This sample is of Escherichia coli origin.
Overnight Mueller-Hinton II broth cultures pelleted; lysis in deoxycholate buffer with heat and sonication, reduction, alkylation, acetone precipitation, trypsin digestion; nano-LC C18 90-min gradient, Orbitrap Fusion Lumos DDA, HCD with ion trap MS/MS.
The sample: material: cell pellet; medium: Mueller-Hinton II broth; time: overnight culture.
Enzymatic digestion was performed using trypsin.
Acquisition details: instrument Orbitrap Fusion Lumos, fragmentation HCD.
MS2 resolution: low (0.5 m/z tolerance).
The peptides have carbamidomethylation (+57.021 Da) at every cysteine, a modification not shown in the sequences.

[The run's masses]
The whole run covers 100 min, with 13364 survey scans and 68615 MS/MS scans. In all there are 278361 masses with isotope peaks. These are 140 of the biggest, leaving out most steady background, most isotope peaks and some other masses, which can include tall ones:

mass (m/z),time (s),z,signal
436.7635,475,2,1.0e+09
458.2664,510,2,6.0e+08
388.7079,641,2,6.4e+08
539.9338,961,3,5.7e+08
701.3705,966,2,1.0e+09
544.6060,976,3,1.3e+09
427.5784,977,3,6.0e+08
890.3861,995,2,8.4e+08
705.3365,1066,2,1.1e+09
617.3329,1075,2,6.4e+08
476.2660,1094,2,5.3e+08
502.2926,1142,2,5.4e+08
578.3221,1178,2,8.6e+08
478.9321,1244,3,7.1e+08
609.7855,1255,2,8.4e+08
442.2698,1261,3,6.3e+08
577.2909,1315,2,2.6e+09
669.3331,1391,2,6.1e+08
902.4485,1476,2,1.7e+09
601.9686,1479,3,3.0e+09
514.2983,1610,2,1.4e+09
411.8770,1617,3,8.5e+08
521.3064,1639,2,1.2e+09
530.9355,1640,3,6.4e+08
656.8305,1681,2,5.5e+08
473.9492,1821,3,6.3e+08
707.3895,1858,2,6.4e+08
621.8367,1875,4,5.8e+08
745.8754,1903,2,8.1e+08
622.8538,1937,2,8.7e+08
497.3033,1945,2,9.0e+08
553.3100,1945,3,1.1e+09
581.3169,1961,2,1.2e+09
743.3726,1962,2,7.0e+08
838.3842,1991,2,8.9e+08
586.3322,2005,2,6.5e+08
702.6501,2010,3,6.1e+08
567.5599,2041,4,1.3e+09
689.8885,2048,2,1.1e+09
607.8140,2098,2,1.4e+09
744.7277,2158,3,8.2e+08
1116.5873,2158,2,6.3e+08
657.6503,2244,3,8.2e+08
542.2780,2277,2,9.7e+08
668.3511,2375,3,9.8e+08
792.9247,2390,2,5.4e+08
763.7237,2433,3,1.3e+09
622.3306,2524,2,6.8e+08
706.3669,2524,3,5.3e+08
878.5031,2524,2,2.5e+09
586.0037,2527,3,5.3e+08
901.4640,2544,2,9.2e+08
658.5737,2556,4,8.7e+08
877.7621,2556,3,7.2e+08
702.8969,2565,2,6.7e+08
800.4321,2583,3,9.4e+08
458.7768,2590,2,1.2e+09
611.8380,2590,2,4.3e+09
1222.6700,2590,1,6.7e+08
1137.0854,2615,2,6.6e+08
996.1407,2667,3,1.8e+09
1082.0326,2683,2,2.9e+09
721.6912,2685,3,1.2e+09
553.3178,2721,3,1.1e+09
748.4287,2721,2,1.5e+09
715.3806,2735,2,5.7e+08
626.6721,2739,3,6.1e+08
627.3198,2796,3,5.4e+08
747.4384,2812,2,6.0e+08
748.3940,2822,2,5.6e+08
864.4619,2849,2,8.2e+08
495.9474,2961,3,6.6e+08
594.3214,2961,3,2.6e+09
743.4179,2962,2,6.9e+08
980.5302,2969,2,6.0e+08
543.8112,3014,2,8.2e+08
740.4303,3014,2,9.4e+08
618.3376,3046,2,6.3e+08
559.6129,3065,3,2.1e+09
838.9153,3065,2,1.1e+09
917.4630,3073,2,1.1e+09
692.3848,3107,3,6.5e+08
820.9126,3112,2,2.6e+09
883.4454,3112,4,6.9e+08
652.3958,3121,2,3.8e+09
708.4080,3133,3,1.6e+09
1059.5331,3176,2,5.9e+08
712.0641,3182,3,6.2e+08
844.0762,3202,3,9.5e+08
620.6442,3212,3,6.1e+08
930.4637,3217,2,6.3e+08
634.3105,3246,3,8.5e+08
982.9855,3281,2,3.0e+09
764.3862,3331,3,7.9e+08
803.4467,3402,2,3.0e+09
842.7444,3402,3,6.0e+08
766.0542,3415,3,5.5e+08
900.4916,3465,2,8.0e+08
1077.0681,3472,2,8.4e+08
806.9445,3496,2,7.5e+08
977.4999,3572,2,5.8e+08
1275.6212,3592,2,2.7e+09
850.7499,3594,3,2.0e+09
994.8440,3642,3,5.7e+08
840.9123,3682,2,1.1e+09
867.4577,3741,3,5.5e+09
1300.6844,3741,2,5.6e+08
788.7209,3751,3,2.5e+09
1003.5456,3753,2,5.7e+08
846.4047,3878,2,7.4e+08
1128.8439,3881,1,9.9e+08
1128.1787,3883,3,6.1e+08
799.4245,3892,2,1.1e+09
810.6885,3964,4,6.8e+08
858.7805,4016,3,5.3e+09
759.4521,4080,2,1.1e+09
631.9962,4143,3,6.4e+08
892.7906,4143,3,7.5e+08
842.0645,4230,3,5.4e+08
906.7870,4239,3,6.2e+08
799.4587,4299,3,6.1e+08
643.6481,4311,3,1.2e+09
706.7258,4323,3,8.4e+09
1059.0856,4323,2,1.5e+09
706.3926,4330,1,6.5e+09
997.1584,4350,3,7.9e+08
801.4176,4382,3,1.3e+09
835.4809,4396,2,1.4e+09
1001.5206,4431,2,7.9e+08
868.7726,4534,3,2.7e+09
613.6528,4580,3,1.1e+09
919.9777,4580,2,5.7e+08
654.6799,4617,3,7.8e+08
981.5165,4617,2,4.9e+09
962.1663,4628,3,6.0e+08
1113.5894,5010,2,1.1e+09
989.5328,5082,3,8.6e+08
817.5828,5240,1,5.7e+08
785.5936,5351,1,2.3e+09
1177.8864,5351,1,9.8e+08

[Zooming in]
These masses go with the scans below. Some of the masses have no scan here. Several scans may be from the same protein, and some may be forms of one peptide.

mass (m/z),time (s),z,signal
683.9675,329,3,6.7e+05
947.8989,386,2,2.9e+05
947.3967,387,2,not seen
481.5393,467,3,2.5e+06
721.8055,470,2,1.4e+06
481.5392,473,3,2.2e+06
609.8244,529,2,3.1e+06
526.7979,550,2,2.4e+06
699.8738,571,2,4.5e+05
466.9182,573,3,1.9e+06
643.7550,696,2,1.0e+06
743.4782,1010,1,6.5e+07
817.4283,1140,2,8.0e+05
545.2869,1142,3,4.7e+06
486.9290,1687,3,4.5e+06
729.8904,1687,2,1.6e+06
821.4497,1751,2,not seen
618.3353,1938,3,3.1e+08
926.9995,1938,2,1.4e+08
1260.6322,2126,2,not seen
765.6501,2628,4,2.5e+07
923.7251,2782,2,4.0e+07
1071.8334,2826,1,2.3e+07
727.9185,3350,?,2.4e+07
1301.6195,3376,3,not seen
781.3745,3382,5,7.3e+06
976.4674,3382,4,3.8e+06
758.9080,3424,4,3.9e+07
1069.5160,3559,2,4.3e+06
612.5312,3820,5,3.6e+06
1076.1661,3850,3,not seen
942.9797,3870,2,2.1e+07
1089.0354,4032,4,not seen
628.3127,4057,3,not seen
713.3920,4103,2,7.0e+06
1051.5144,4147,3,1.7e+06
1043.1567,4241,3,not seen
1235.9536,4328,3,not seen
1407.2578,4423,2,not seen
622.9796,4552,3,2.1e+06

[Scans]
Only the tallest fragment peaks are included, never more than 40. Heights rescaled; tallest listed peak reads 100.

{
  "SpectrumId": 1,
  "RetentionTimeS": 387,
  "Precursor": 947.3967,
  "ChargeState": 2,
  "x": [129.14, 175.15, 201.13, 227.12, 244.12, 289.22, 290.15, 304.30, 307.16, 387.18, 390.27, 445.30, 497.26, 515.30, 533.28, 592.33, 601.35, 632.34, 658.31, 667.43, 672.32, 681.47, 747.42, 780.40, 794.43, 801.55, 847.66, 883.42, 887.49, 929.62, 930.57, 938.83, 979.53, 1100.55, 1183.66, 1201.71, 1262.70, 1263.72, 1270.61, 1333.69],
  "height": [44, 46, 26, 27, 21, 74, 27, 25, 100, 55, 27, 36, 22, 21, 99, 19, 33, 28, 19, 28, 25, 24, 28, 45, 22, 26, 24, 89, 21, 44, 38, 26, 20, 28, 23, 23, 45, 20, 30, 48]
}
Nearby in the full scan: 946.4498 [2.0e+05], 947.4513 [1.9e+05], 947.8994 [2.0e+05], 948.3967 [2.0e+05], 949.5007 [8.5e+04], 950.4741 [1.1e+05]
Possible peptides:
* AENHRESFETCPECK [strong]
Protein: Formate hydrogenlyase subunit 6 (hycF, P16432)
Annotated peaks:
  307.16 y2
  533.28 y4
  289.22 y2-H2O
  129.14 y1-H2O
  601.35 b10^2+
  1100.55 b9
  201.13 b2
  847.66 y13^2+
  681.47 b11^2+
  1183.66 b10-H2O
  1201.71 b10
  794.43 y6
  515.30 y4-H2O

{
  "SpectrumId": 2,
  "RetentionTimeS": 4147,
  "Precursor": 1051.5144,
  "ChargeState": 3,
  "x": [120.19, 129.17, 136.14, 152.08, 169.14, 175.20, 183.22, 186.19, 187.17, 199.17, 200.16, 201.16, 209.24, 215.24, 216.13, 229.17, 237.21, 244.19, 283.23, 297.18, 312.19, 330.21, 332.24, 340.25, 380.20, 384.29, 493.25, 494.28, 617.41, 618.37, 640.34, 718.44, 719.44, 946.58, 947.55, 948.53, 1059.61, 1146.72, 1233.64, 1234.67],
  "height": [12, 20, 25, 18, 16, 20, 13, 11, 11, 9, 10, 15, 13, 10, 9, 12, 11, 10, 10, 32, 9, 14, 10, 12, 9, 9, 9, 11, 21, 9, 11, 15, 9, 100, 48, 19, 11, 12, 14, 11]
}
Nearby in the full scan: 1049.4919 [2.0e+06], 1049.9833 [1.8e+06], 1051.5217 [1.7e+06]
Possible peptides:
* EGNPIESQFNYTLEPAQSSLPMTPMTLR at M+1 [strong]
Protein: Copper homeostasis protein (Lipoprotein) (cutF, A0A9Q6ZD68)
Annotated peaks:
  946.58 y8
  947.55 y8 isotope
  136.14 immonium Y
  617.41 y5
  175.20 y1
  169.14 b2-H2O
  718.44 y6
  1233.64 y11
  1146.72 y10
  120.19 immonium F
  1059.61 y9
  1234.67 y11 isotope
  640.34 b6
  494.28 b5-NH3
  283.23 b3-H2O
  719.44 y6 isotope
  618.37 y5 isotope
  493.25 b5-H2O
  380.20 b4-H2O

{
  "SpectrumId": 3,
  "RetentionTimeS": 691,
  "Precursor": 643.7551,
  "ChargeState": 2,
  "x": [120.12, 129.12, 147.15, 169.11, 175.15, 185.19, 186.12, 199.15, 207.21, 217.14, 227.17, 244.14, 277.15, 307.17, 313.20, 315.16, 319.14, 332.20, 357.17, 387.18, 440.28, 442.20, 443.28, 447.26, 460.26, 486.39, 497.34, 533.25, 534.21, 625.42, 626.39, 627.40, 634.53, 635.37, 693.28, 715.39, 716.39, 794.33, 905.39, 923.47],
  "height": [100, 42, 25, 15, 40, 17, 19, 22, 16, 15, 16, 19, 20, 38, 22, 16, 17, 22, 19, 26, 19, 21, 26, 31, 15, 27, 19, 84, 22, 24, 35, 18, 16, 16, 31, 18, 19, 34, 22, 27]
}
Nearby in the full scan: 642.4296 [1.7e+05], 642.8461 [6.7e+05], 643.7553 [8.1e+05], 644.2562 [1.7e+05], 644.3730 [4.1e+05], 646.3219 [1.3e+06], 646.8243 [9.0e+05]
Compared with scan 1, the neutral mass is about 607.28 Da lighter. Shared peaks include that scan's y2, y4 and y6.
Possible peptides:
* ESFETCPECK [very strong]
Protein: Formate hydrogenlyase subunit 6 (hycF, P16432)
Annotated peaks:
  120.12 immonium F
  533.25 y4
  129.12 y1-H2O
  307.17 y2
  794.33 y6
  693.28 y5
  923.47 y7
  147.15 y1
  199.15 b2-H2O
  905.39 y7-H2O
  534.21 y4 isotope
  217.14 b2

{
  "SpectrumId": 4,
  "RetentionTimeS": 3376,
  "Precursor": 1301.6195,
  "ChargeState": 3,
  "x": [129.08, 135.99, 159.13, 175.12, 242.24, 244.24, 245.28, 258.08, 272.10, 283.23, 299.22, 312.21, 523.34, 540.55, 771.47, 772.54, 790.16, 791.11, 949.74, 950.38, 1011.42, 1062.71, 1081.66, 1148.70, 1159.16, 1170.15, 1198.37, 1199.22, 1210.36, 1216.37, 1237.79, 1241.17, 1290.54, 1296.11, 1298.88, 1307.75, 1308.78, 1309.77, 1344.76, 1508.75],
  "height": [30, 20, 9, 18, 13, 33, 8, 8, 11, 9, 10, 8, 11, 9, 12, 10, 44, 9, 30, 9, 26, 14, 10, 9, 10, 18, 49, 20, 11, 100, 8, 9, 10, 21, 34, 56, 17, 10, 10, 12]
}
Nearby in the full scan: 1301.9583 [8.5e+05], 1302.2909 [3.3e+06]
Possible peptides:
* AADGLWEEHRVEDVATPEGFDRDPELVQAFYNAR [strong]
Protein: NAD-dependent protein deacylase (cobB, Q8X8E0)
Annotated peaks:
  1216.37 y31^3+
  1307.75 y11
  1198.37 y21^2+
  790.16 y13^2+
  1298.88 b23^2+
  949.74 y16^2+
  1011.42 y26^3+
  135.99 immonium Y
  175.12 y1
  1308.78 y11 isotope
  1062.71 y18^2+
  1508.75 b13
  523.34 y4
  1081.66 y9
  1241.17 b22^2+
  1148.70 y20^2+
  159.13 immonium W
  258.08 b3

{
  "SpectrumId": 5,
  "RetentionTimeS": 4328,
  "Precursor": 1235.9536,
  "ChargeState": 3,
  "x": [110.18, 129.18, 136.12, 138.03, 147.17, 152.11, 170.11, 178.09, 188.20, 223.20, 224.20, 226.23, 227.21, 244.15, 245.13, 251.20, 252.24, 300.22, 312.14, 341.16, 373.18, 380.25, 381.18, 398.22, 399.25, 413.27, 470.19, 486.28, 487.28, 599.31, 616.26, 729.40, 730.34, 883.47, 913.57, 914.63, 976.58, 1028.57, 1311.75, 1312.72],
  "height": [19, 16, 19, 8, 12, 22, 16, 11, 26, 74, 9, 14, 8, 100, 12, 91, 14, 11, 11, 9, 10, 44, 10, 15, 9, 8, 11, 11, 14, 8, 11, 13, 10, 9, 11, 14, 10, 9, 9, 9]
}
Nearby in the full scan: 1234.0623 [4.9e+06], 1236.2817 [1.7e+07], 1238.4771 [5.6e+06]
Possible peptides:
* HLFTSESVSEGHPDKIADQISDAVLDAILEQDPK at M+1 [strong]
Protein: S-adenosylmethionine synthase (metK, P0A819)
Annotated peaks:
  244.15 y2
  251.20 b2
  223.20 a2
  380.25 b3-H2O
  110.18 immonium H
  129.18 y1-H2O
  398.22 b3
  226.23 y2-H2O
  487.28 y4
  729.40 y6
  147.17 y1
  616.26 y5
  913.57 y8
  381.18 b3-H2O isotope
  1312.72 y12 isotope
  1311.75 y12
  1028.57 y9
  341.16 y3-H2O
  599.31 y5-NH3

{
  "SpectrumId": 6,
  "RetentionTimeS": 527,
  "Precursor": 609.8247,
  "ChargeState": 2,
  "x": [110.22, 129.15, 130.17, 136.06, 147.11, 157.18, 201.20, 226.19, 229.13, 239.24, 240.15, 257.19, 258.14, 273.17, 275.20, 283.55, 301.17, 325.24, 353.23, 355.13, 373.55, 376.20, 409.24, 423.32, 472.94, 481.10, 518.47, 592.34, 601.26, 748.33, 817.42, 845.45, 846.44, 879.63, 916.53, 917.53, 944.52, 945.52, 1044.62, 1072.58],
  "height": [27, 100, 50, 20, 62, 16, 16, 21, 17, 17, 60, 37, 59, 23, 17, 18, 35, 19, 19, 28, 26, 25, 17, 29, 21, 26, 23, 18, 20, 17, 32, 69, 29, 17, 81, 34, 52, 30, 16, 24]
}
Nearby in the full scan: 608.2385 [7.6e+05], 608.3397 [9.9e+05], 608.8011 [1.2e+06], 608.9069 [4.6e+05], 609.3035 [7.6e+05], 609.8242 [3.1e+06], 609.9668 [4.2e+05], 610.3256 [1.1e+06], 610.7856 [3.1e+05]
Possible peptides:
* VCNRPFAVQK [moderate]
* VCRNPFAVQK [very weak]
Two adjacent residues could be the other way round.
Protein: Formate hydrogenlyase subunit 6 (hycF, P16432), if the peptide is right
Annotated peaks (top candidate):
  129.15 y1-H2O
  845.45 y7 or b7
  147.11 y1
  258.14 y2-NH3
  944.52 b8
  257.19 y2-H2O
  945.52 b8 isotope
  423.32 y7^2+ or b7^2+
  1072.58 b9
  472.94 b8^2+
  592.34 y5
  275.20 y2

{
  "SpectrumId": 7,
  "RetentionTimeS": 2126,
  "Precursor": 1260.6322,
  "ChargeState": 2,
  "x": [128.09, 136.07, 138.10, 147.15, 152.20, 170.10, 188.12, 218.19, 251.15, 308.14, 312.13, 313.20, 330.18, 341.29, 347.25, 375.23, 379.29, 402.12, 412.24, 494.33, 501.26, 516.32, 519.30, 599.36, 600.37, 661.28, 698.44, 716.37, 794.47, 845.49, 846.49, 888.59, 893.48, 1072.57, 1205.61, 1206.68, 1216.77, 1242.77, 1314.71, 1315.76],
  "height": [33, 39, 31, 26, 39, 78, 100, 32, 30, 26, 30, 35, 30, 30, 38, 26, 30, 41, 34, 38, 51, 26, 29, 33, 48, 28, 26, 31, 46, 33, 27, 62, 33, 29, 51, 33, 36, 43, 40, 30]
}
Possible peptides:
* LHGAHTVELNLEPSQVGNEFAEK at M+1 [very strong]
Protein: NAD-dependent protein deacylase (cobB, Q8X8E0)
Annotated peaks:
  1205.61 y11
  794.47 y7
  1314.71 b12
  347.25 y3
  494.33 y4
  1206.68 y11 isotope
  845.49 b8
  599.36 b6-H2O
  893.48 y8
  716.37 b7
  251.15 b2
  1315.76 b12 isotope
  379.29 b4
  330.18 y3-NH3
  1072.57 b10
  516.32 b5
  147.15 y1
  308.14 b3
  698.44 b7-H2O

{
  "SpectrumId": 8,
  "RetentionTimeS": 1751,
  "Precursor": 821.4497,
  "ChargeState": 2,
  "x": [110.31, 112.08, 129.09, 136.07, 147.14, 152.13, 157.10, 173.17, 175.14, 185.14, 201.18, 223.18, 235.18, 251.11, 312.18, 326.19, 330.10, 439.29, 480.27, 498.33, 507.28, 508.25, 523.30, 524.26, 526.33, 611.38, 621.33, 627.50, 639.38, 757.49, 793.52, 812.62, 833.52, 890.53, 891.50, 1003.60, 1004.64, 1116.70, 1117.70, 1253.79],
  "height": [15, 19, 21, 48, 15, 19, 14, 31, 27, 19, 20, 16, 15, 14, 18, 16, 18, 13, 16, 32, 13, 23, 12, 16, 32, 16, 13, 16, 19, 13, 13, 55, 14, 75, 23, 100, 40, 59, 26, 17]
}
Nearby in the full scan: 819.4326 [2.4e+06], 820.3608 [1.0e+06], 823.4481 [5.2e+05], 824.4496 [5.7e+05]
Possible peptides:
* SISTHLLGSNASSVIR [strong]
Protein: Universal stress protein G (uspG, Q8XBT3)
Annotated peaks:
  1003.60 y10
  890.53 y9
  1116.70 y11
  812.62 prec-H2O^2+
  1004.64 y10 isotope
  498.33 a5
  526.33 b5
  173.17 a2
  175.14 y1
  1117.70 y11 isotope
  508.25 b5-H2O
  891.50 y9 isotope
  201.18 b2
  639.38 b6
  1253.79 y12
  611.38 a6
  627.50 y12^2+
  110.31 immonium H
  833.52 y8
  157.10 y1-H2O
  621.33 b6-H2O

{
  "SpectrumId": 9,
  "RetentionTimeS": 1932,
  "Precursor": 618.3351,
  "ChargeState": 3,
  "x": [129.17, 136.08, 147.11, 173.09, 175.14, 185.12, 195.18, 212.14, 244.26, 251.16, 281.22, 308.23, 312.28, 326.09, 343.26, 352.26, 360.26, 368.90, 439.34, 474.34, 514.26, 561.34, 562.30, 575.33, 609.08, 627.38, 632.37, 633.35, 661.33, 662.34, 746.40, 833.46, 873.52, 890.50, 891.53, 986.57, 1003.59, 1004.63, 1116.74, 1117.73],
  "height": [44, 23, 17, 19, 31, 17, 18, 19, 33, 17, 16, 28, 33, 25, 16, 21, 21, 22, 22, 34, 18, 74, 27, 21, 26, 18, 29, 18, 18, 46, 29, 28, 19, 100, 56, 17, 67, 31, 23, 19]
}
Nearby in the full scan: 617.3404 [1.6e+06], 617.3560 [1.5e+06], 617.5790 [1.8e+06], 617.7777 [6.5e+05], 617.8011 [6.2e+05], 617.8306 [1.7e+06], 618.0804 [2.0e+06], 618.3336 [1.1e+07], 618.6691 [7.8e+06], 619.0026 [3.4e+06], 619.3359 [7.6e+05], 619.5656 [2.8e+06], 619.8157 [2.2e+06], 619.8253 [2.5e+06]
Relative to scan 8, the neutral mass is about 211.10 Da heavier. The peaks in common include that scan's y1, y8, y9, y10, y11 and y12^2+.
Possible peptides:
* NPSISTHLLGSNASSVIR [very strong]
Protein: Universal stress protein G (uspG, Q8XBT3)
Annotated peaks:
  890.50 y9
  561.34 y5
  1003.59 y10
  891.53 y9 isotope
  474.34 y4
  1004.63 y10 isotope
  175.14 y1
  746.40 y7
  632.37 y6
  833.46 y8
  562.30 y5 isotope
  1116.74 y11
  212.14 b2
  1117.73 y11 isotope
  195.18 b2-NH3
  627.38 y12^2+
  986.57 y10-NH3
  281.22 y5^2+ or b3-H2O

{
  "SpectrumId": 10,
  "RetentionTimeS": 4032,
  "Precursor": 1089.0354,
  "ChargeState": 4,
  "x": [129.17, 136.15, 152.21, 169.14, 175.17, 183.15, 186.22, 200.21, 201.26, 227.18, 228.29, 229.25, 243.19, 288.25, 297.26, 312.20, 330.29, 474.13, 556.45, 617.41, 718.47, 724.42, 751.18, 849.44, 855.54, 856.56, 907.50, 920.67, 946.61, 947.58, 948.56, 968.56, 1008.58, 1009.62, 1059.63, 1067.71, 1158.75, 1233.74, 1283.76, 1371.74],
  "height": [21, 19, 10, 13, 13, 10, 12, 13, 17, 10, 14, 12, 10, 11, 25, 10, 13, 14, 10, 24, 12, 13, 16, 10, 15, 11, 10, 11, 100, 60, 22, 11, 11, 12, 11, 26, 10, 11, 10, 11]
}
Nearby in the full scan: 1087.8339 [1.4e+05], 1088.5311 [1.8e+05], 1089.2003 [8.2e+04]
Possible peptides:
* AKGDALEMLDREGNPIESQFNYTLEPAQSSLPMTPMTLR at M+2 [moderate]
* AKGDALEMLDREGN[Deamidated]PIESQFNYTLEPAQSSLPMTPMTLR at M+1 [very weak]
The 1 Da shift has two readings: isotope or deamidation.
Protein: Copper homeostasis protein (Lipoprotein) (cutF, A0A9Q6ZD68)
Annotated peaks (top candidate):
  946.61 y8
  947.58 y8 isotope
  617.41 y5
  129.17 b3^2+
  136.15 immonium Y
  751.18 b14^2+
  200.21 b2
  175.17 y1
  718.47 y6
  288.25 y2
  920.67 b17^2+
  1233.74 y11
  1059.63 y9
  1158.75 b21^2+
  849.44 y7
  556.45 b6
  183.15 b2-NH3

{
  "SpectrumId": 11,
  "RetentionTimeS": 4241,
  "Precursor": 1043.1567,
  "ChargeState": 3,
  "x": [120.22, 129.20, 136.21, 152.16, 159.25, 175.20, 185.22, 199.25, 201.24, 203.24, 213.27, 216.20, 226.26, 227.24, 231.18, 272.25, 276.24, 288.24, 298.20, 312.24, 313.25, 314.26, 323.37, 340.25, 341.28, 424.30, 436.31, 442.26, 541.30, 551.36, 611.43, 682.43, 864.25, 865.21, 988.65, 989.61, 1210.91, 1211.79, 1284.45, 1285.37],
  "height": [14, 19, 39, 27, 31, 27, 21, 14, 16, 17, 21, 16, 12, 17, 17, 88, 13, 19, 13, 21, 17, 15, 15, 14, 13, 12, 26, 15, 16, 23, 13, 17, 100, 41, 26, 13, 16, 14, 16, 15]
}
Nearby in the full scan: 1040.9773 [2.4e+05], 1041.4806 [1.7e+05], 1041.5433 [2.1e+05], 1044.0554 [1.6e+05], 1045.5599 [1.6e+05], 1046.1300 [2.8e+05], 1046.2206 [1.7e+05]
Possible peptides:
* TEGATVFGYQVMDPERFGVVEFDDNFR at M+2 [moderate]
* TEGATVFGYQ[Deamidated]VMDPERFGVVEFDDNFR at M+1 [very weak]
The 1 Da shift has two readings: isotope or deamidation.
Protein: Glucose-1-phosphate thymidylyltransferase 2 (rffH, P61887)
Annotated peaks (top candidate):
  864.25 y14^2+
  136.21 immonium Y
  175.20 y1
  436.31 y3
  551.36 y4
  288.24 b3
  203.24 a2
  231.18 b2
  1210.91 y20^2+
  541.30 b6-H2O
  1284.45 y21^2+
  442.26 b5-H2O
  120.22 immonium F
  276.24 y4^2+

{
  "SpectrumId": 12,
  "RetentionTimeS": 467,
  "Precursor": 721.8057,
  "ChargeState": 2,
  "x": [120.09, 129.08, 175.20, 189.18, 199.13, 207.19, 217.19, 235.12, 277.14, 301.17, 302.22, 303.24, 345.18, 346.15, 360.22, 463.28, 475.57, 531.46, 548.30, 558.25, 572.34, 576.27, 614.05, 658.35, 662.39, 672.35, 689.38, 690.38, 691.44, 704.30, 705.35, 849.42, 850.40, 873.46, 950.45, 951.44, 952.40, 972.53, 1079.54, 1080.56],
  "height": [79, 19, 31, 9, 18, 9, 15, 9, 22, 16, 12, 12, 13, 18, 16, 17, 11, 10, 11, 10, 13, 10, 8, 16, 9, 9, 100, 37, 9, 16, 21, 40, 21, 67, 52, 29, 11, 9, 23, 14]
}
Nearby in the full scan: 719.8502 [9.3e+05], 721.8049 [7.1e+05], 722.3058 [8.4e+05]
Against scan 3, the neutral mass is about 156.10 Da heavier. Recurring here: scan 3's b2. Moved by the same mass: scan 3's y1 to 303.24 (y2 here), y2 to 463.28 (y3 here), y4 to 689.38 (y5 here), y5 to 849.42 (y6 here), y6 to 950.45 (y7 here).
Possible peptides:
* ESFETCPECKR [very strong]
Protein: Formate hydrogenlyase subunit 6 (hycF, P16432)
Annotated peaks:
  689.38 y5
  120.09 immonium F
  950.45 y7
  849.42 y6
  690.38 y5 isotope
  175.20 y1
  951.44 y7 isotope
  1079.54 y8
  850.40 y6 isotope
  199.13 b2-H2O
  346.15 b3-H2O
  463.28 y3
  217.19 b2
  1080.56 y8 isotope
  345.18 y5^2+
  303.24 y2
  576.27 b5-H2O
  531.46 y8-H2O^2+
  189.18 a2
  672.35 y5-NH3
  614.05 y9^2+

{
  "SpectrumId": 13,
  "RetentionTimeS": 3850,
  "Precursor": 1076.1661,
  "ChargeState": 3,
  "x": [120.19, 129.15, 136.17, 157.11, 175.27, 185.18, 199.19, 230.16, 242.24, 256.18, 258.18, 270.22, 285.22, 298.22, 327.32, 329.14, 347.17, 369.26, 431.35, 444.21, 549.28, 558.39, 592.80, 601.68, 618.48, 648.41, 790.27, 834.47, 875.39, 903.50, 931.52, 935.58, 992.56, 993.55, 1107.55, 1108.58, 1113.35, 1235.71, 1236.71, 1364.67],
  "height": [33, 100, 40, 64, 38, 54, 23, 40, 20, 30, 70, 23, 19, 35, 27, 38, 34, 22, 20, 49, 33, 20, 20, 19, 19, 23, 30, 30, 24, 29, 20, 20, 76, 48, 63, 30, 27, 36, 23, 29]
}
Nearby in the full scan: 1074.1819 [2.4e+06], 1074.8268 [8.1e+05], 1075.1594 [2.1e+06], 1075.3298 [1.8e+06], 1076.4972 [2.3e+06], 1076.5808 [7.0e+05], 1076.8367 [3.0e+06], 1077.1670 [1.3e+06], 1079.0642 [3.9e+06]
Possible peptides:
* GVLPCADCEGIETSLFLEKDGTWVMNER [strong]
Protein: Copper homeostasis protein (Lipoprotein) (cutF, A0A9Q6ZD68)
Annotated peaks:
  129.15 a2
  992.56 y8
  157.11 b2
  1107.55 y9
  993.55 y8 isotope
  175.27 y1
  1235.71 y10
  120.19 immonium F
  549.28 y4
  834.47 y6
  1108.58 y9 isotope
  1364.67 y11
  1113.35 y19^2+
  875.39 b16^2+
  270.22 b3
  1236.71 y10 isotope
  648.41 y5
  242.24 a3
  935.58 y7
  618.48 y10^2+

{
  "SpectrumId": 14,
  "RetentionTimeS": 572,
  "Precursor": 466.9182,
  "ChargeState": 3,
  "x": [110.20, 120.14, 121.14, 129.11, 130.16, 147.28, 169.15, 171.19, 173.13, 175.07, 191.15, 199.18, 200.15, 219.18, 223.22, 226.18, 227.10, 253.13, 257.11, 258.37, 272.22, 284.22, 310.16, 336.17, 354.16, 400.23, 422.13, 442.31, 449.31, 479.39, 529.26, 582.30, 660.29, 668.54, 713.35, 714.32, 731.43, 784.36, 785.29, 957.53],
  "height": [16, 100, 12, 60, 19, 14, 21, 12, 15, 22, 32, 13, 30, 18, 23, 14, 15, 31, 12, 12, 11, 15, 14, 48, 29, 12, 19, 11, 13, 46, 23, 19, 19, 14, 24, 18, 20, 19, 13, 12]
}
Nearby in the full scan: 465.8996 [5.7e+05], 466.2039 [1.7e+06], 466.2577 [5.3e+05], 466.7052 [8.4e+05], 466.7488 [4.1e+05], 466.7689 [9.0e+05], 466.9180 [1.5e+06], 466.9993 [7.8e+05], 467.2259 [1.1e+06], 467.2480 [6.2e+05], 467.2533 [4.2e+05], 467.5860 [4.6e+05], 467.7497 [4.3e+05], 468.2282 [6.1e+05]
Possible peptides:
* DKVVPEAMEKPR [very strong]
Protein: NAD-dependent protein deacylase (cobB, Q8X8E0)
Annotated peaks:
  479.39 y8^2+
  529.26 y4
  175.07 y1
  731.43 y6
  660.29 y5
  227.10 b2-NH3
  226.18 b2-H2O
  400.23 y3
  957.53 y8
  272.22 y2
  442.31 b4

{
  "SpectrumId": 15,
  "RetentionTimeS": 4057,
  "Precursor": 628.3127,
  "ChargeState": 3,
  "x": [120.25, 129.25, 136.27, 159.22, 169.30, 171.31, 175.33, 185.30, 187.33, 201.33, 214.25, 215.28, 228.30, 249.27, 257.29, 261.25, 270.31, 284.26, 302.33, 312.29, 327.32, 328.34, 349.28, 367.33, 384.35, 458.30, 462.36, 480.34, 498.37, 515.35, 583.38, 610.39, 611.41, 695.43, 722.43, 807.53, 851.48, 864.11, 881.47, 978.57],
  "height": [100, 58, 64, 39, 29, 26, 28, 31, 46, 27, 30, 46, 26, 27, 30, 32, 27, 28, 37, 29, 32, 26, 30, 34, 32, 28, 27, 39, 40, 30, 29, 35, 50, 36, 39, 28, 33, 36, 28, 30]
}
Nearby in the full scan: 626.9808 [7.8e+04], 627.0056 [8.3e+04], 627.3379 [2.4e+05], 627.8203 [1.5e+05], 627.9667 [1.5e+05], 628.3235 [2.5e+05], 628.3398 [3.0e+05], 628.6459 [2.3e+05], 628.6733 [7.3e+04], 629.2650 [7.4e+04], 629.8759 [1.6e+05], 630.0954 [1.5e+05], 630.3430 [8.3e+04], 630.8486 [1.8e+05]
Possible peptides:
* TIIM[Oxidation]PVDVFEMELSDK [strong]
Protein: Universal stress protein G (uspG, Q8XBT3)
Annotated peaks:
  120.25 immonium F
  129.25 y1-H2O
  187.33 a2
  215.28 b2
  722.43 y6
  851.48 y7
  349.28 y3
  175.33 y3^2+
  462.36 y4

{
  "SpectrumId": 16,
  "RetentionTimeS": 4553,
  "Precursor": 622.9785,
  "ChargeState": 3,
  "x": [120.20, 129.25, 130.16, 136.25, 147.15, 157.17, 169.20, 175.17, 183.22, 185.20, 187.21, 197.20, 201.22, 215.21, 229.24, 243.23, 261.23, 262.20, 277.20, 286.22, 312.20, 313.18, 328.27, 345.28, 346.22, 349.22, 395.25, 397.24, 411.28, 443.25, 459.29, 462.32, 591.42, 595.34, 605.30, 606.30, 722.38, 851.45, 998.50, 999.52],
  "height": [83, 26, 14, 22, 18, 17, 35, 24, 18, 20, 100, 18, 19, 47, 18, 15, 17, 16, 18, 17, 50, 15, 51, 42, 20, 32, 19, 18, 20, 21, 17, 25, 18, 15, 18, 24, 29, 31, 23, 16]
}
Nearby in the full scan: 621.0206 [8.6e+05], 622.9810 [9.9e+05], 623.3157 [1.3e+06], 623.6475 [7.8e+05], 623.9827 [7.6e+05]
Against scan 15, this peptide measures about 16.00 Da lighter. Shared peaks include that scan's b2, y3, y3^2+, y4, y6 and y7.
Possible peptides:
* TIIMPVDVFEMELSDK [very strong]
Protein: Universal stress protein G (uspG, Q8XBT3)
Annotated peaks:
  187.21 a2
  120.20 immonium F
  328.27 b3
  215.21 b2
  349.22 y3
  851.45 y7
  722.38 y6
  462.32 y4
  175.17 y3^2+
  998.50 y8
  147.15 y1
  591.42 y5
  197.20 b2-H2O
  459.29 b4
  999.52 y8 isotope
  262.20 y2

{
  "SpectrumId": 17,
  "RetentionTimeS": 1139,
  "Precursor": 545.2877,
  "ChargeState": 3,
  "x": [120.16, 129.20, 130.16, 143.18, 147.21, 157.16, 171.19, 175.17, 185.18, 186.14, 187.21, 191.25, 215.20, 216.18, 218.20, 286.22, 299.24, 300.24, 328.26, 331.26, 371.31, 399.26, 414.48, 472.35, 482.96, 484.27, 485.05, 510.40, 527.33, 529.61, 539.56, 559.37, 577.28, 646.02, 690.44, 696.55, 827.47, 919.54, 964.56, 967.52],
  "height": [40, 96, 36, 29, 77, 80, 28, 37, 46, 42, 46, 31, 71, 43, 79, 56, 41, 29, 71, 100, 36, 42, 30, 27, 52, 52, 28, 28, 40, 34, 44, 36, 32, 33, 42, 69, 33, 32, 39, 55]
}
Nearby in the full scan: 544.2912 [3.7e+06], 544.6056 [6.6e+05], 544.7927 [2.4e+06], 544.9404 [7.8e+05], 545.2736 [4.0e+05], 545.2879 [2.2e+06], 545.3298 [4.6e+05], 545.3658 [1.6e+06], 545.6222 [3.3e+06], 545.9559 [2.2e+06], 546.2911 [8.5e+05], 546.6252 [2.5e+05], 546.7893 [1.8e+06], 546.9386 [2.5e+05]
Possible peptides:
* AGNTNVIHMHGELLK [very strong]
Protein: NAD-dependent protein deacylase (cobB, Q8X8E0)
Annotated peaks:
  129.20 b2 or y1-H2O
  147.21 y1
  215.20 a3
  696.55 y6 or y12^2+
  482.96 y8^2+
  964.56 y8
  559.37 y5
  827.47 y7
  646.02 y11^2+
  414.48 y7^2+

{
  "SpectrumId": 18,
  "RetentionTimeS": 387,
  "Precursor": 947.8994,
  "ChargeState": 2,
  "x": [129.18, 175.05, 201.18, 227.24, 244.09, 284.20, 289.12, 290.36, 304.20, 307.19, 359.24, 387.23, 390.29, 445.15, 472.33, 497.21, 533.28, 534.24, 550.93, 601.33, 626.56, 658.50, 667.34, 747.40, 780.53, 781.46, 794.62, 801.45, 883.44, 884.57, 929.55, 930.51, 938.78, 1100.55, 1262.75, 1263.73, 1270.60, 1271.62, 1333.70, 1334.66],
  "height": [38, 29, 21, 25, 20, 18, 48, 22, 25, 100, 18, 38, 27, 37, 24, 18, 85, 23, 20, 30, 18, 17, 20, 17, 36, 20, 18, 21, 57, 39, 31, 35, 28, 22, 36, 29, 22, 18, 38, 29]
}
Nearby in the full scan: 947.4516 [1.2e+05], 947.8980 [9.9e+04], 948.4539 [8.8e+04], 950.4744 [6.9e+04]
Possible peptides:
* AENHRESFETCPECK at M+1 [strong]
Protein: Formate hydrogenlyase subunit 6 (hycF, P16432)
Annotated peaks:
  307.19 y2
  533.28 y4
  289.12 y2-H2O
  129.18 y1-H2O
  601.33 b10^2+
  534.24 y4 isotope
  1100.55 b9
  201.18 b2
  550.93 b9^2+
  794.62 b13^2+ or y6

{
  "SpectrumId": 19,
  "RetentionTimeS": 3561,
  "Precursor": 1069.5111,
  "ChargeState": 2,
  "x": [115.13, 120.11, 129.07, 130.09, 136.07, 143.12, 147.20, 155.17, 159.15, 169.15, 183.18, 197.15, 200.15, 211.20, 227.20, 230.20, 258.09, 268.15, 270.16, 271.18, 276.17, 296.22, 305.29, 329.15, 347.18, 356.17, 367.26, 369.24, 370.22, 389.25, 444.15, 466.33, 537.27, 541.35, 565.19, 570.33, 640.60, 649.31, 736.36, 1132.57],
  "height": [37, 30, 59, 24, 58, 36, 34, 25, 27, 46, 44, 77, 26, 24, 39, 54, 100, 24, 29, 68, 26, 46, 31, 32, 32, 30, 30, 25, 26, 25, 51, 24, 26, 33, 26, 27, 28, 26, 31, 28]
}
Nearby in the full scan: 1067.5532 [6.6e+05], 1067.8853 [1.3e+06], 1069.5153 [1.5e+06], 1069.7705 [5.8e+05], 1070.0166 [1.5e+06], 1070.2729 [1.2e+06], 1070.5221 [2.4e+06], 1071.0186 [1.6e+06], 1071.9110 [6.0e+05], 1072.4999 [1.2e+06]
Relative to scan 13, this peptide measures about 1088.47 Da lighter. The peaks in common include scan 13's b3. Moved by the same mass: scan 13's y10 to 147.20 (y1 here), y11 to 276.17 (y2 here).
Possible peptides:
* GVLPCADCEGIETSLFLEK [strong]
Protein: Copper homeostasis protein (Lipoprotein) (cutF, A0A9Q6ZD68)
Annotated peaks:
  129.07 a2
  147.20 y1
  736.36 y6
  367.26 b4
  120.11 immonium F
  270.16 b3
  570.33 a6
  649.31 y5
  276.17 y2
  389.25 y3

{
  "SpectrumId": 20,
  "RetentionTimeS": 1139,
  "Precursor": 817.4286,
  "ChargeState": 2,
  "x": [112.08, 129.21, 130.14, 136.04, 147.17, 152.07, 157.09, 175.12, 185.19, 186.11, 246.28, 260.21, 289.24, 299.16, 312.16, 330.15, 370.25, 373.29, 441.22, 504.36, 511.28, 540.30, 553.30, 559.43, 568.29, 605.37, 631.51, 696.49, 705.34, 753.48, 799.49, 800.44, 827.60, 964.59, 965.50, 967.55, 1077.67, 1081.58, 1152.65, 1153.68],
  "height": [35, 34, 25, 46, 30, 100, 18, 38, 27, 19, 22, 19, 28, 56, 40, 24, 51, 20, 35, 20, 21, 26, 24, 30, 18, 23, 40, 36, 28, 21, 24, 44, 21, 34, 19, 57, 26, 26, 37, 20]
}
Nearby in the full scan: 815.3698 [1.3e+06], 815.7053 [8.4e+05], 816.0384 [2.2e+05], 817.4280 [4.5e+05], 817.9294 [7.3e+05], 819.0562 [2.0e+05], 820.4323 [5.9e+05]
Same neutral mass as scan 17, in a different charge state and at about the same time. Recurring here: scan 17's y1, y5, y7 and y8.
Possible peptides:
* AGNTNVIHMHGELLK [very strong]
Protein: NAD-dependent protein deacylase (cobB, Q8X8E0)
Annotated peaks:
  631.51 b12^2+
  696.49 y6
  441.22 b5-NH3
  964.59 y8
  129.21 b2 or y1-H2O
  559.43 y5
  147.17 y1
  1077.67 y9
  540.30 b6-NH3
  827.60 y7
  753.48 y13^2+
  373.29 y3
  965.50 y8 isotope
  260.21 y2

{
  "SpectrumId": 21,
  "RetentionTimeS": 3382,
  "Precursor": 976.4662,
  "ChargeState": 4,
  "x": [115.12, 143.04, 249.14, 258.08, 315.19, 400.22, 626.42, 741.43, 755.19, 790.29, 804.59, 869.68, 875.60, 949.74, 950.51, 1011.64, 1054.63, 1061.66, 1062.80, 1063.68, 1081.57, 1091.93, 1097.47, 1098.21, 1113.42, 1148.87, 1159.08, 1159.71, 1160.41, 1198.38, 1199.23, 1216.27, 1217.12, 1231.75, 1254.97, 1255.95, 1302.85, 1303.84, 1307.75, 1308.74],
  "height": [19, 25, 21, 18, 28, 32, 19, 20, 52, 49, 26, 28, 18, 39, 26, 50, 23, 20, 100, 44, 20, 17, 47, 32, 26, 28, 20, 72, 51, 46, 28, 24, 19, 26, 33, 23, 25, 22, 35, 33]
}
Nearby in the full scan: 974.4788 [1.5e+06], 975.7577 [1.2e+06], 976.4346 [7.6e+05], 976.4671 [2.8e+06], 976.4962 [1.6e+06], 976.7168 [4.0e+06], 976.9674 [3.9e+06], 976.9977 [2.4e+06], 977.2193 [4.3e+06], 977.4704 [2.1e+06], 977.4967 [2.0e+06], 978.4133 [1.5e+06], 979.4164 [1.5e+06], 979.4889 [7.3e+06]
Same neutral mass as scan 4, in a different charge state and at about the same time. Recurring here: scan 4's y11, y13^2+, y16^2+, y18^2+, y20^2+, y21^2+, y26^3+ and y31^3+.
Possible peptides:
* AADGLWEEHRVEDVATPEGFDRDPELVQAFYNAR [very strong]
Protein: NAD-dependent protein deacylase (cobB, Q8X8E0)
Annotated peaks:
  1062.80 y18^2+
  1159.71 y29^3+
  755.19 b13^2+
  1011.64 y26^3+
  790.29 y13^2+
  1097.47 y28^3+
  1198.38 y21^2+
  949.74 y16^2+
  1307.75 y11
  1308.74 y11 isotope
  315.19 b4
  869.68 y7
  1148.87 y20^2+
  1113.42 y19^2+
  804.59 b14^2+
  143.04 b2
  1216.27 y31^3+
  741.43 y6
  1081.57 y9
  115.12 a2
  626.42 b17^3+
  258.08 b3

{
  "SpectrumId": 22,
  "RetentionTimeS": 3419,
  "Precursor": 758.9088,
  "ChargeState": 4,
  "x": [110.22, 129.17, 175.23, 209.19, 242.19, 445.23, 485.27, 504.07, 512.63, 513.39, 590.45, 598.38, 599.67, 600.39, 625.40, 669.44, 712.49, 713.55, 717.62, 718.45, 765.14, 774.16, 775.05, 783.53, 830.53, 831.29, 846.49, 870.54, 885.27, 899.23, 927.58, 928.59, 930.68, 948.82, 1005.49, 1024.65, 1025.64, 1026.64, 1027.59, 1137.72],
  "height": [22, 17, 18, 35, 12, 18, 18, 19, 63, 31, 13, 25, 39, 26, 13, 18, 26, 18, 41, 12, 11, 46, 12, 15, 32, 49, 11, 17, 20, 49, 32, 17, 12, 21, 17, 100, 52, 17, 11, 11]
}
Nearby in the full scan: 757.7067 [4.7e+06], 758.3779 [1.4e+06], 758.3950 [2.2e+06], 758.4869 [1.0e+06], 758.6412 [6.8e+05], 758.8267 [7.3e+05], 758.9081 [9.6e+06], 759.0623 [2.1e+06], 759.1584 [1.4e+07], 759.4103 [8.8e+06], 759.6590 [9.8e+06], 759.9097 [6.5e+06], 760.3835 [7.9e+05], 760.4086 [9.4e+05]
Possible peptides:
* HAEFLAQDDGVIHLLHVLPGSASLSLHR [very strong]
Protein: Universal stress protein G (uspG, Q8XBT3)
Annotated peaks:
  1024.65 y10
  1025.64 y10 isotope
  899.23 b16^2+
  774.16 b14^2+
  717.62 b13^2+
  599.67 b16^3+
  209.19 b2
  830.53 b15^2+
  927.58 y9
  712.49 y6
  598.38 b5
  110.22 immonium H
  948.82 b17^2+
  669.44 b6
  175.23 y1
  485.27 b4
  928.59 y9 isotope
  870.54 y8
  1005.49 b18^2+
  783.53 y7
  625.40 y5
  1137.72 y11
  765.14 b14-H2O^2+

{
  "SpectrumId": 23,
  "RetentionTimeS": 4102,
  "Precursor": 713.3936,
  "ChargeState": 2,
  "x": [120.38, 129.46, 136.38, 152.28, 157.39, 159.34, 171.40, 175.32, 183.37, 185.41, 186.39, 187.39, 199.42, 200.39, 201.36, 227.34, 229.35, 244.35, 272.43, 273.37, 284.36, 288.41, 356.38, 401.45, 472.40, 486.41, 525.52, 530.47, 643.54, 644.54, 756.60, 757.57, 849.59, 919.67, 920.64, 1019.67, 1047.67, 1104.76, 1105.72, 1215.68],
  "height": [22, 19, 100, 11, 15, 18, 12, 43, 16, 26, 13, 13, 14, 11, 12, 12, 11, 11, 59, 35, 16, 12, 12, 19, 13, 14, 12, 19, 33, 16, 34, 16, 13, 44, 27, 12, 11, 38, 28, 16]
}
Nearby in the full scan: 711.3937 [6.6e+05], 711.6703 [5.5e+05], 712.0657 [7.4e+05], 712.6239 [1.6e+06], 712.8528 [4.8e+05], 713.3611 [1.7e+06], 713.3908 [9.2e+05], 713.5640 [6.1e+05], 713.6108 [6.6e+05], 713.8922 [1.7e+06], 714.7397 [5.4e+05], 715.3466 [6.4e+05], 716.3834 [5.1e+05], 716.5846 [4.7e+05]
Possible peptides:
* TGYGQYLLELLR [very strong]
Protein: Glucose-1-phosphate thymidylyltransferase 2 (rffH, P61887)
Annotated peaks:
  136.38 immonium Y
  919.67 y7
  175.32 y1
  1104.76 y9
  756.60 y6
  643.54 y5
  1105.72 y9 isotope
  920.64 y7 isotope
  530.47 y4
  401.45 y3
  159.34 b2
  757.57 y6 isotope
  644.54 y5 isotope
  288.41 y2
  1047.67 y8

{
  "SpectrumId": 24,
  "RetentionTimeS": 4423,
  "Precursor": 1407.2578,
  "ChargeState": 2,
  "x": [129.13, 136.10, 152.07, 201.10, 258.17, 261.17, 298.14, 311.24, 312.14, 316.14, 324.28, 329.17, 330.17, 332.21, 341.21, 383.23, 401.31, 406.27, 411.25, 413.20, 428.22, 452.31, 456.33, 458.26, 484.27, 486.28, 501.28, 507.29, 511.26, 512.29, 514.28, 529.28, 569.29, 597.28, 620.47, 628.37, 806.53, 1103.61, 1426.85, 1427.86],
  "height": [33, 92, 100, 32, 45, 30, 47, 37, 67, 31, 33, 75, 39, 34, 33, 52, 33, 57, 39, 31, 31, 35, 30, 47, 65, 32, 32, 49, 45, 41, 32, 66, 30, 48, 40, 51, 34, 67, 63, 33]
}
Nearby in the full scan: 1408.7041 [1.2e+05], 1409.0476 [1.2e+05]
Possible peptides:
* SLQEAVM[Oxidation]EEIIKPILPAEWLTSATK [strong]
Protein: S-adenosylmethionine synthase (metK, P0A819)
Annotated peaks:
  329.17 b3
  312.14 b3-NH3
  1103.61 y10
  529.28 b5
  1426.85 y13
  406.27 y4
  628.37 b6
  507.29 y5
  458.26 b4
  511.26 b5-H2O
  620.47 y6
  311.24 b3-H2O
  806.53 y7
  129.13 y1-H2O
  1427.86 y13 isotope
  501.28 a5
  201.10 b2

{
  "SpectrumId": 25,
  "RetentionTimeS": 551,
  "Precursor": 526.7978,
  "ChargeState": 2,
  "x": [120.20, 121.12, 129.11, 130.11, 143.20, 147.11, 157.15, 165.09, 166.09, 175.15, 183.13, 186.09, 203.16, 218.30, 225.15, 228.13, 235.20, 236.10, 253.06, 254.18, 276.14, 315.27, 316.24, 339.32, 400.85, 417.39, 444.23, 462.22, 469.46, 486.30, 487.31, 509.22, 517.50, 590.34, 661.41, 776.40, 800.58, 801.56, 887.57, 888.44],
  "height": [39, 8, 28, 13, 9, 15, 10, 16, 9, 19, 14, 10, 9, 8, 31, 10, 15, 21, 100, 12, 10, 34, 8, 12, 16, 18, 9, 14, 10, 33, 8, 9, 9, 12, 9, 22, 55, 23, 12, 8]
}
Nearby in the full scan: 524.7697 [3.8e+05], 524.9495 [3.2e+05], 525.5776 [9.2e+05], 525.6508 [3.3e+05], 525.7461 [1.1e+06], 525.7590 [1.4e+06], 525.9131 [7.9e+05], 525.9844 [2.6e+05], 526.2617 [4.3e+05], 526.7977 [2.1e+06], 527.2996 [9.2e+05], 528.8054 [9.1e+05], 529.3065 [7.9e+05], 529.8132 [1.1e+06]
Possible peptides:
* DHPIKFPAK [very strong]
Protein: Exodeoxyribonuclease III (xthA, P09030)
Annotated peaks:
  253.06 b2
  800.58 y7
  120.20 immonium F
  315.27 y3
  225.15 a2
  129.11 y1-H2O
  801.56 y7 isotope
  400.85 y7^2+
  147.11 y1
  462.22 y4
  590.34 y5
  469.46 y8^2+

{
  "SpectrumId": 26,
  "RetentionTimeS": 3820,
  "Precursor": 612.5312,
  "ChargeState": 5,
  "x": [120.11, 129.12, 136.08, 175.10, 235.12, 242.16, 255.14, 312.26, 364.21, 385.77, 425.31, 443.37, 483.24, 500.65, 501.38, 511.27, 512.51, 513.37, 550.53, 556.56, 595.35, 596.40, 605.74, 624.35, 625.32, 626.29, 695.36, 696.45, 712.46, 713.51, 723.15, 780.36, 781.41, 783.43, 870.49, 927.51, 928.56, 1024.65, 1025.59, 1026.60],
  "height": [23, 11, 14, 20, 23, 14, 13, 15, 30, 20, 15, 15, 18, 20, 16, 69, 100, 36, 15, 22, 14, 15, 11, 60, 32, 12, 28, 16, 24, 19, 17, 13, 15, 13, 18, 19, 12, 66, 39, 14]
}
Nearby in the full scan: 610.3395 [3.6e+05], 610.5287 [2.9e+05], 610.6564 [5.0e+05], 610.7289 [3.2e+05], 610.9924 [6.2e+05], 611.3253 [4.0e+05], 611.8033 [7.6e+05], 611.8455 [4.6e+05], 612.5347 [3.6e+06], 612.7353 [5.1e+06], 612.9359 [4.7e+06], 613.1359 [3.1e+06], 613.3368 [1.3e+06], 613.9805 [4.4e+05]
Against scan 22, the neutral mass is about 26.01 Da heavier. The peaks in common include scan 22's y1, y6, y7, y8, y9 and y10. Shifted by that mass: that scan's b2 to 235.12, b4 to 511.27, b5 to 624.35, b6 to 695.36.
Possible peptides:
* [Delta:H(2)C(2)]-HAEFLAQDDGVIHLLHVLPGSASLSLHR [strong]
Protein: Universal stress protein G (uspG, Q8XBT3)
Annotated peaks:
  512.51 y4
  511.27 b4
  1024.65 y10
  624.35 b5
  1025.59 y10 isotope
  513.37 y4 isotope
  364.21 b3
  695.36 b6
  712.46 y6
  120.11 immonium F
  235.12 b2
  175.10 y1
  927.51 y9
  483.24 a4
  870.49 y8
  696.45 b6 isotope
  312.26 y2
  425.31 y3
  136.08 a1
  783.43 y7
  928.56 y9 isotope

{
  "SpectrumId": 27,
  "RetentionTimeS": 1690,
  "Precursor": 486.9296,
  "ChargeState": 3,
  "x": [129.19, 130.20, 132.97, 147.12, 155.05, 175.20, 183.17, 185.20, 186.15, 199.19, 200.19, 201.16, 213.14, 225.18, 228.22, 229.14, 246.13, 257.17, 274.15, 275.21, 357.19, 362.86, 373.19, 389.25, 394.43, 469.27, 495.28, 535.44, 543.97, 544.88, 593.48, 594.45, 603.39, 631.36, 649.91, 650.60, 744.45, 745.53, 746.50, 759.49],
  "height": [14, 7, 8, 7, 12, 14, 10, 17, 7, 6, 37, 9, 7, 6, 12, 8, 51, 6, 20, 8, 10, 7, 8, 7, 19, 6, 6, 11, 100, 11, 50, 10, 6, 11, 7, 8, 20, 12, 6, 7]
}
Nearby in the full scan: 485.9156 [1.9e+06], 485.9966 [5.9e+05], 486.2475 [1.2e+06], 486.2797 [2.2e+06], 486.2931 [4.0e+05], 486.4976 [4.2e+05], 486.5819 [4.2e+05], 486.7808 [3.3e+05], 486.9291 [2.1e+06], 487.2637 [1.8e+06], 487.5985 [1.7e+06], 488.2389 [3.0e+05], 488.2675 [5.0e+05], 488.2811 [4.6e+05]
Possible peptides:
* CLVPSDRIELTR [very strong]
Protein: Formate hydrogenlyase subunit 6 (hycF, P16432)
Annotated peaks:
  543.97 y9^2+
  246.13 a2
  593.48 y10^2+
  274.15 b2
  394.43 y6^2+
  175.20 y1
  631.36 y5
  373.19 b3
  132.97 a1
  649.91 y11^2+
  389.25 y3
  495.28 y8^2+

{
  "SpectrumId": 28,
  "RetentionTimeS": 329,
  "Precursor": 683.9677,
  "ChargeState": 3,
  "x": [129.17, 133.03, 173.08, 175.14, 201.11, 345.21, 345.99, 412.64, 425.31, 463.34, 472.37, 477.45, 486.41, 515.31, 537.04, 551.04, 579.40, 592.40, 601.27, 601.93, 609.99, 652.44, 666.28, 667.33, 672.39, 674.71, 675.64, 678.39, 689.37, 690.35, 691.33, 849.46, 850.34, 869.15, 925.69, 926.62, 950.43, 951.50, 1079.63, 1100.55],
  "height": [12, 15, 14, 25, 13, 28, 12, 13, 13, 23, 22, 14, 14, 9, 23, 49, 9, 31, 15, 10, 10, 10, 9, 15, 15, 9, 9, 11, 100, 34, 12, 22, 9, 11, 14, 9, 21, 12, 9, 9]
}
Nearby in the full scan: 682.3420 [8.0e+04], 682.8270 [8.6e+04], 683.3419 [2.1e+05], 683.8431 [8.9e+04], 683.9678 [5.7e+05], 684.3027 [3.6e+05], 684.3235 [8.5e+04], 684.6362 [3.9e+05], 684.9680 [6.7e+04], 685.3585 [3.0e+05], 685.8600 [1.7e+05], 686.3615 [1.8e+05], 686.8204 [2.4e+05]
Relative to scan 1, this peptide measures about 156.10 Da heavier. The peaks in common include scan 1's b2, b9 and b10^2+. Moved by the same mass, divided by the ion's charge: scan 1's y2 to 463.34 (y3 here), y4 to 689.37 (y5 here), y6 to 950.43 (y7 here), y13^2+ to 925.69 (y14^2+ here).
Possible peptides:
* AENHRESFETCPECKR [very strong]
Protein: Formate hydrogenlyase subunit 6 (hycF, P16432)
Annotated peaks:
  689.37 y5
  551.04 b9^2+
  690.35 y5 isotope
  592.40 y4
  345.21 y5^2+
  175.14 y1
  463.34 y3
  849.46 y6
  950.43 y7
  601.27 b10^2+
  672.39 b11-H2O^2+ or y5-NH3
  925.69 y14^2+
  477.45 b8-H2O^2+
  486.41 b8^2+
  173.08 a2
  412.64 b7^2+
  425.31 y6^2+
  201.11 b2
  951.50 y7 isotope
  678.39 prec-H2O^3+
  1100.55 b9
  850.34 y6 isotope
  1079.63 y8
  579.40 y13^3+

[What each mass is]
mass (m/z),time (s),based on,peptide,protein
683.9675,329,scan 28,AENHRESFETCPECKR,hycF
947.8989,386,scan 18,AENHRESFETCPECK at M+1,hycF
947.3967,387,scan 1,AENHRESFETCPECK,hycF
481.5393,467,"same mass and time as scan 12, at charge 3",ESFETCPECKR,hycF
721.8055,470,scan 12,ESFETCPECKR,hycF
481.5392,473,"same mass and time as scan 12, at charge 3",ESFETCPECKR,hycF
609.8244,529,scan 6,VCNRPFAVQK (uncertain),"hycF, if the peptide is right"
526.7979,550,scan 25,DHPIKFPAK,xthA
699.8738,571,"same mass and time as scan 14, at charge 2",DKVVPEAMEKPR,cobB
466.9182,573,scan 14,DKVVPEAMEKPR,cobB
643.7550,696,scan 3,ESFETCPECK,hycF
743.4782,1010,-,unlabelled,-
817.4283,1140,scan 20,AGNTNVIHMHGELLK,cobB
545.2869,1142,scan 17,AGNTNVIHMHGELLK,cobB
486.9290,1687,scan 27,CLVPSDRIELTR,hycF
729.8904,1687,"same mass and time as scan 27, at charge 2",CLVPSDRIELTR,hycF
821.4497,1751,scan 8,SISTHLLGSNASSVIR,uspG
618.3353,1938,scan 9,NPSISTHLLGSNASSVIR,uspG
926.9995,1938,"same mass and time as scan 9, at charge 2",NPSISTHLLGSNASSVIR,uspG
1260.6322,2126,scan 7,LHGAHTVELNLEPSQVGNEFAEK at M+1,cobB
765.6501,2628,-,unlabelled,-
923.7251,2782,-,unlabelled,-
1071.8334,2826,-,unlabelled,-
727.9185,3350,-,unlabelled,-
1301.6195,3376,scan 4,AADGLWEEHRVEDVATPEGFDRDPELVQAFYNAR,cobB
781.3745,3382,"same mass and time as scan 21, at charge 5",AADGLWEEHRVEDVATPEGFDRDPELVQAFYNAR,cobB
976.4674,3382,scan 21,AADGLWEEHRVEDVATPEGFDRDPELVQAFYNAR,cobB
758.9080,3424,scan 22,HAEFLAQDDGVIHLLHVLPGSASLSLHR,uspG
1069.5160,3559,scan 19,GVLPCADCEGIETSLFLEK,cutF
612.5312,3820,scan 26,[Delta:H(2)C(2)]-HAEFLAQDDGVIHLLHVLPGSASLSLHR,uspG
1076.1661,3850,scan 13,GVLPCADCEGIETSLFLEKDGTWVMNER,cutF
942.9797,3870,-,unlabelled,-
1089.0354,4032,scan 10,AKGDALEMLDREGNPIESQFNYTLEPAQSSLPMTPMTLR at M+2 (uncertain),cutF
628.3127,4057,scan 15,TIIM[Oxidation]PVDVFEMELSDK,uspG
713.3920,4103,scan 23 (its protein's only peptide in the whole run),TGYGQYLLELLR,rffH (rests on one peptide)
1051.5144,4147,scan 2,EGNPIESQFNYTLEPAQSSLPMTPMTLR at M+1,cutF
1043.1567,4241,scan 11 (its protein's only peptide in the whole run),TEGATVFGYQVMDPERFGVVEFDDNFR at M+2 (uncertain),rffH (rests on one peptide)
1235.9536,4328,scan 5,HLFTSESVSEGHPDKIADQISDAVLDAILEQDPK at M+1,metK
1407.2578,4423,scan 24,SLQEAVM[Oxidation]EEIIKPILPAEWLTSATK,metK
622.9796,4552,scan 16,TIIMPVDVFEMELSDK,uspG

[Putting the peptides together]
- Scans 1, 3, 12, 18, 27 and 28: 5 peptides of Formate hydrogenlyase subunit 6 (hycF, P16432). These scans cover residues 145-160 and 163-174 of its 180 residues. Scan 6 may belong here too.
- Scans 2, 10, 13 and 19: 4 peptides of Copper homeostasis protein (Lipoprotein) (cutF, A0A9Q6ZD68). These scans cover residues 47-74 and 112-150 of its 236 residues.
- Scans 4, 7, 14, 17, 20 and 21: 4 peptides of NAD-dependent protein deacylase (cobB, Q8X8E0). These scans cover residues 31-42, 62-95, 138-152 and 231-253 of its 273 residues.
- Scans 5 and 24: 2 peptides of S-adenosylmethionine synthase (metK, P0A819). These scans cover residues 4-37 and 198-222 of its 384 residues.
- Scans 8, 9, 15, 16, 22 and 26: 4 peptides of Universal stress protein G (uspG, Q8XBT3). These scans cover residues 4-19, 23-50 and 115-132 of its 142 residues.
- Scans 11 and 23: 2 peptides of Glucose-1-phosphate thymidylyltransferase 2 (rffH, P61887). These scans cover residues 127-153 and 276-287 of its 293 residues.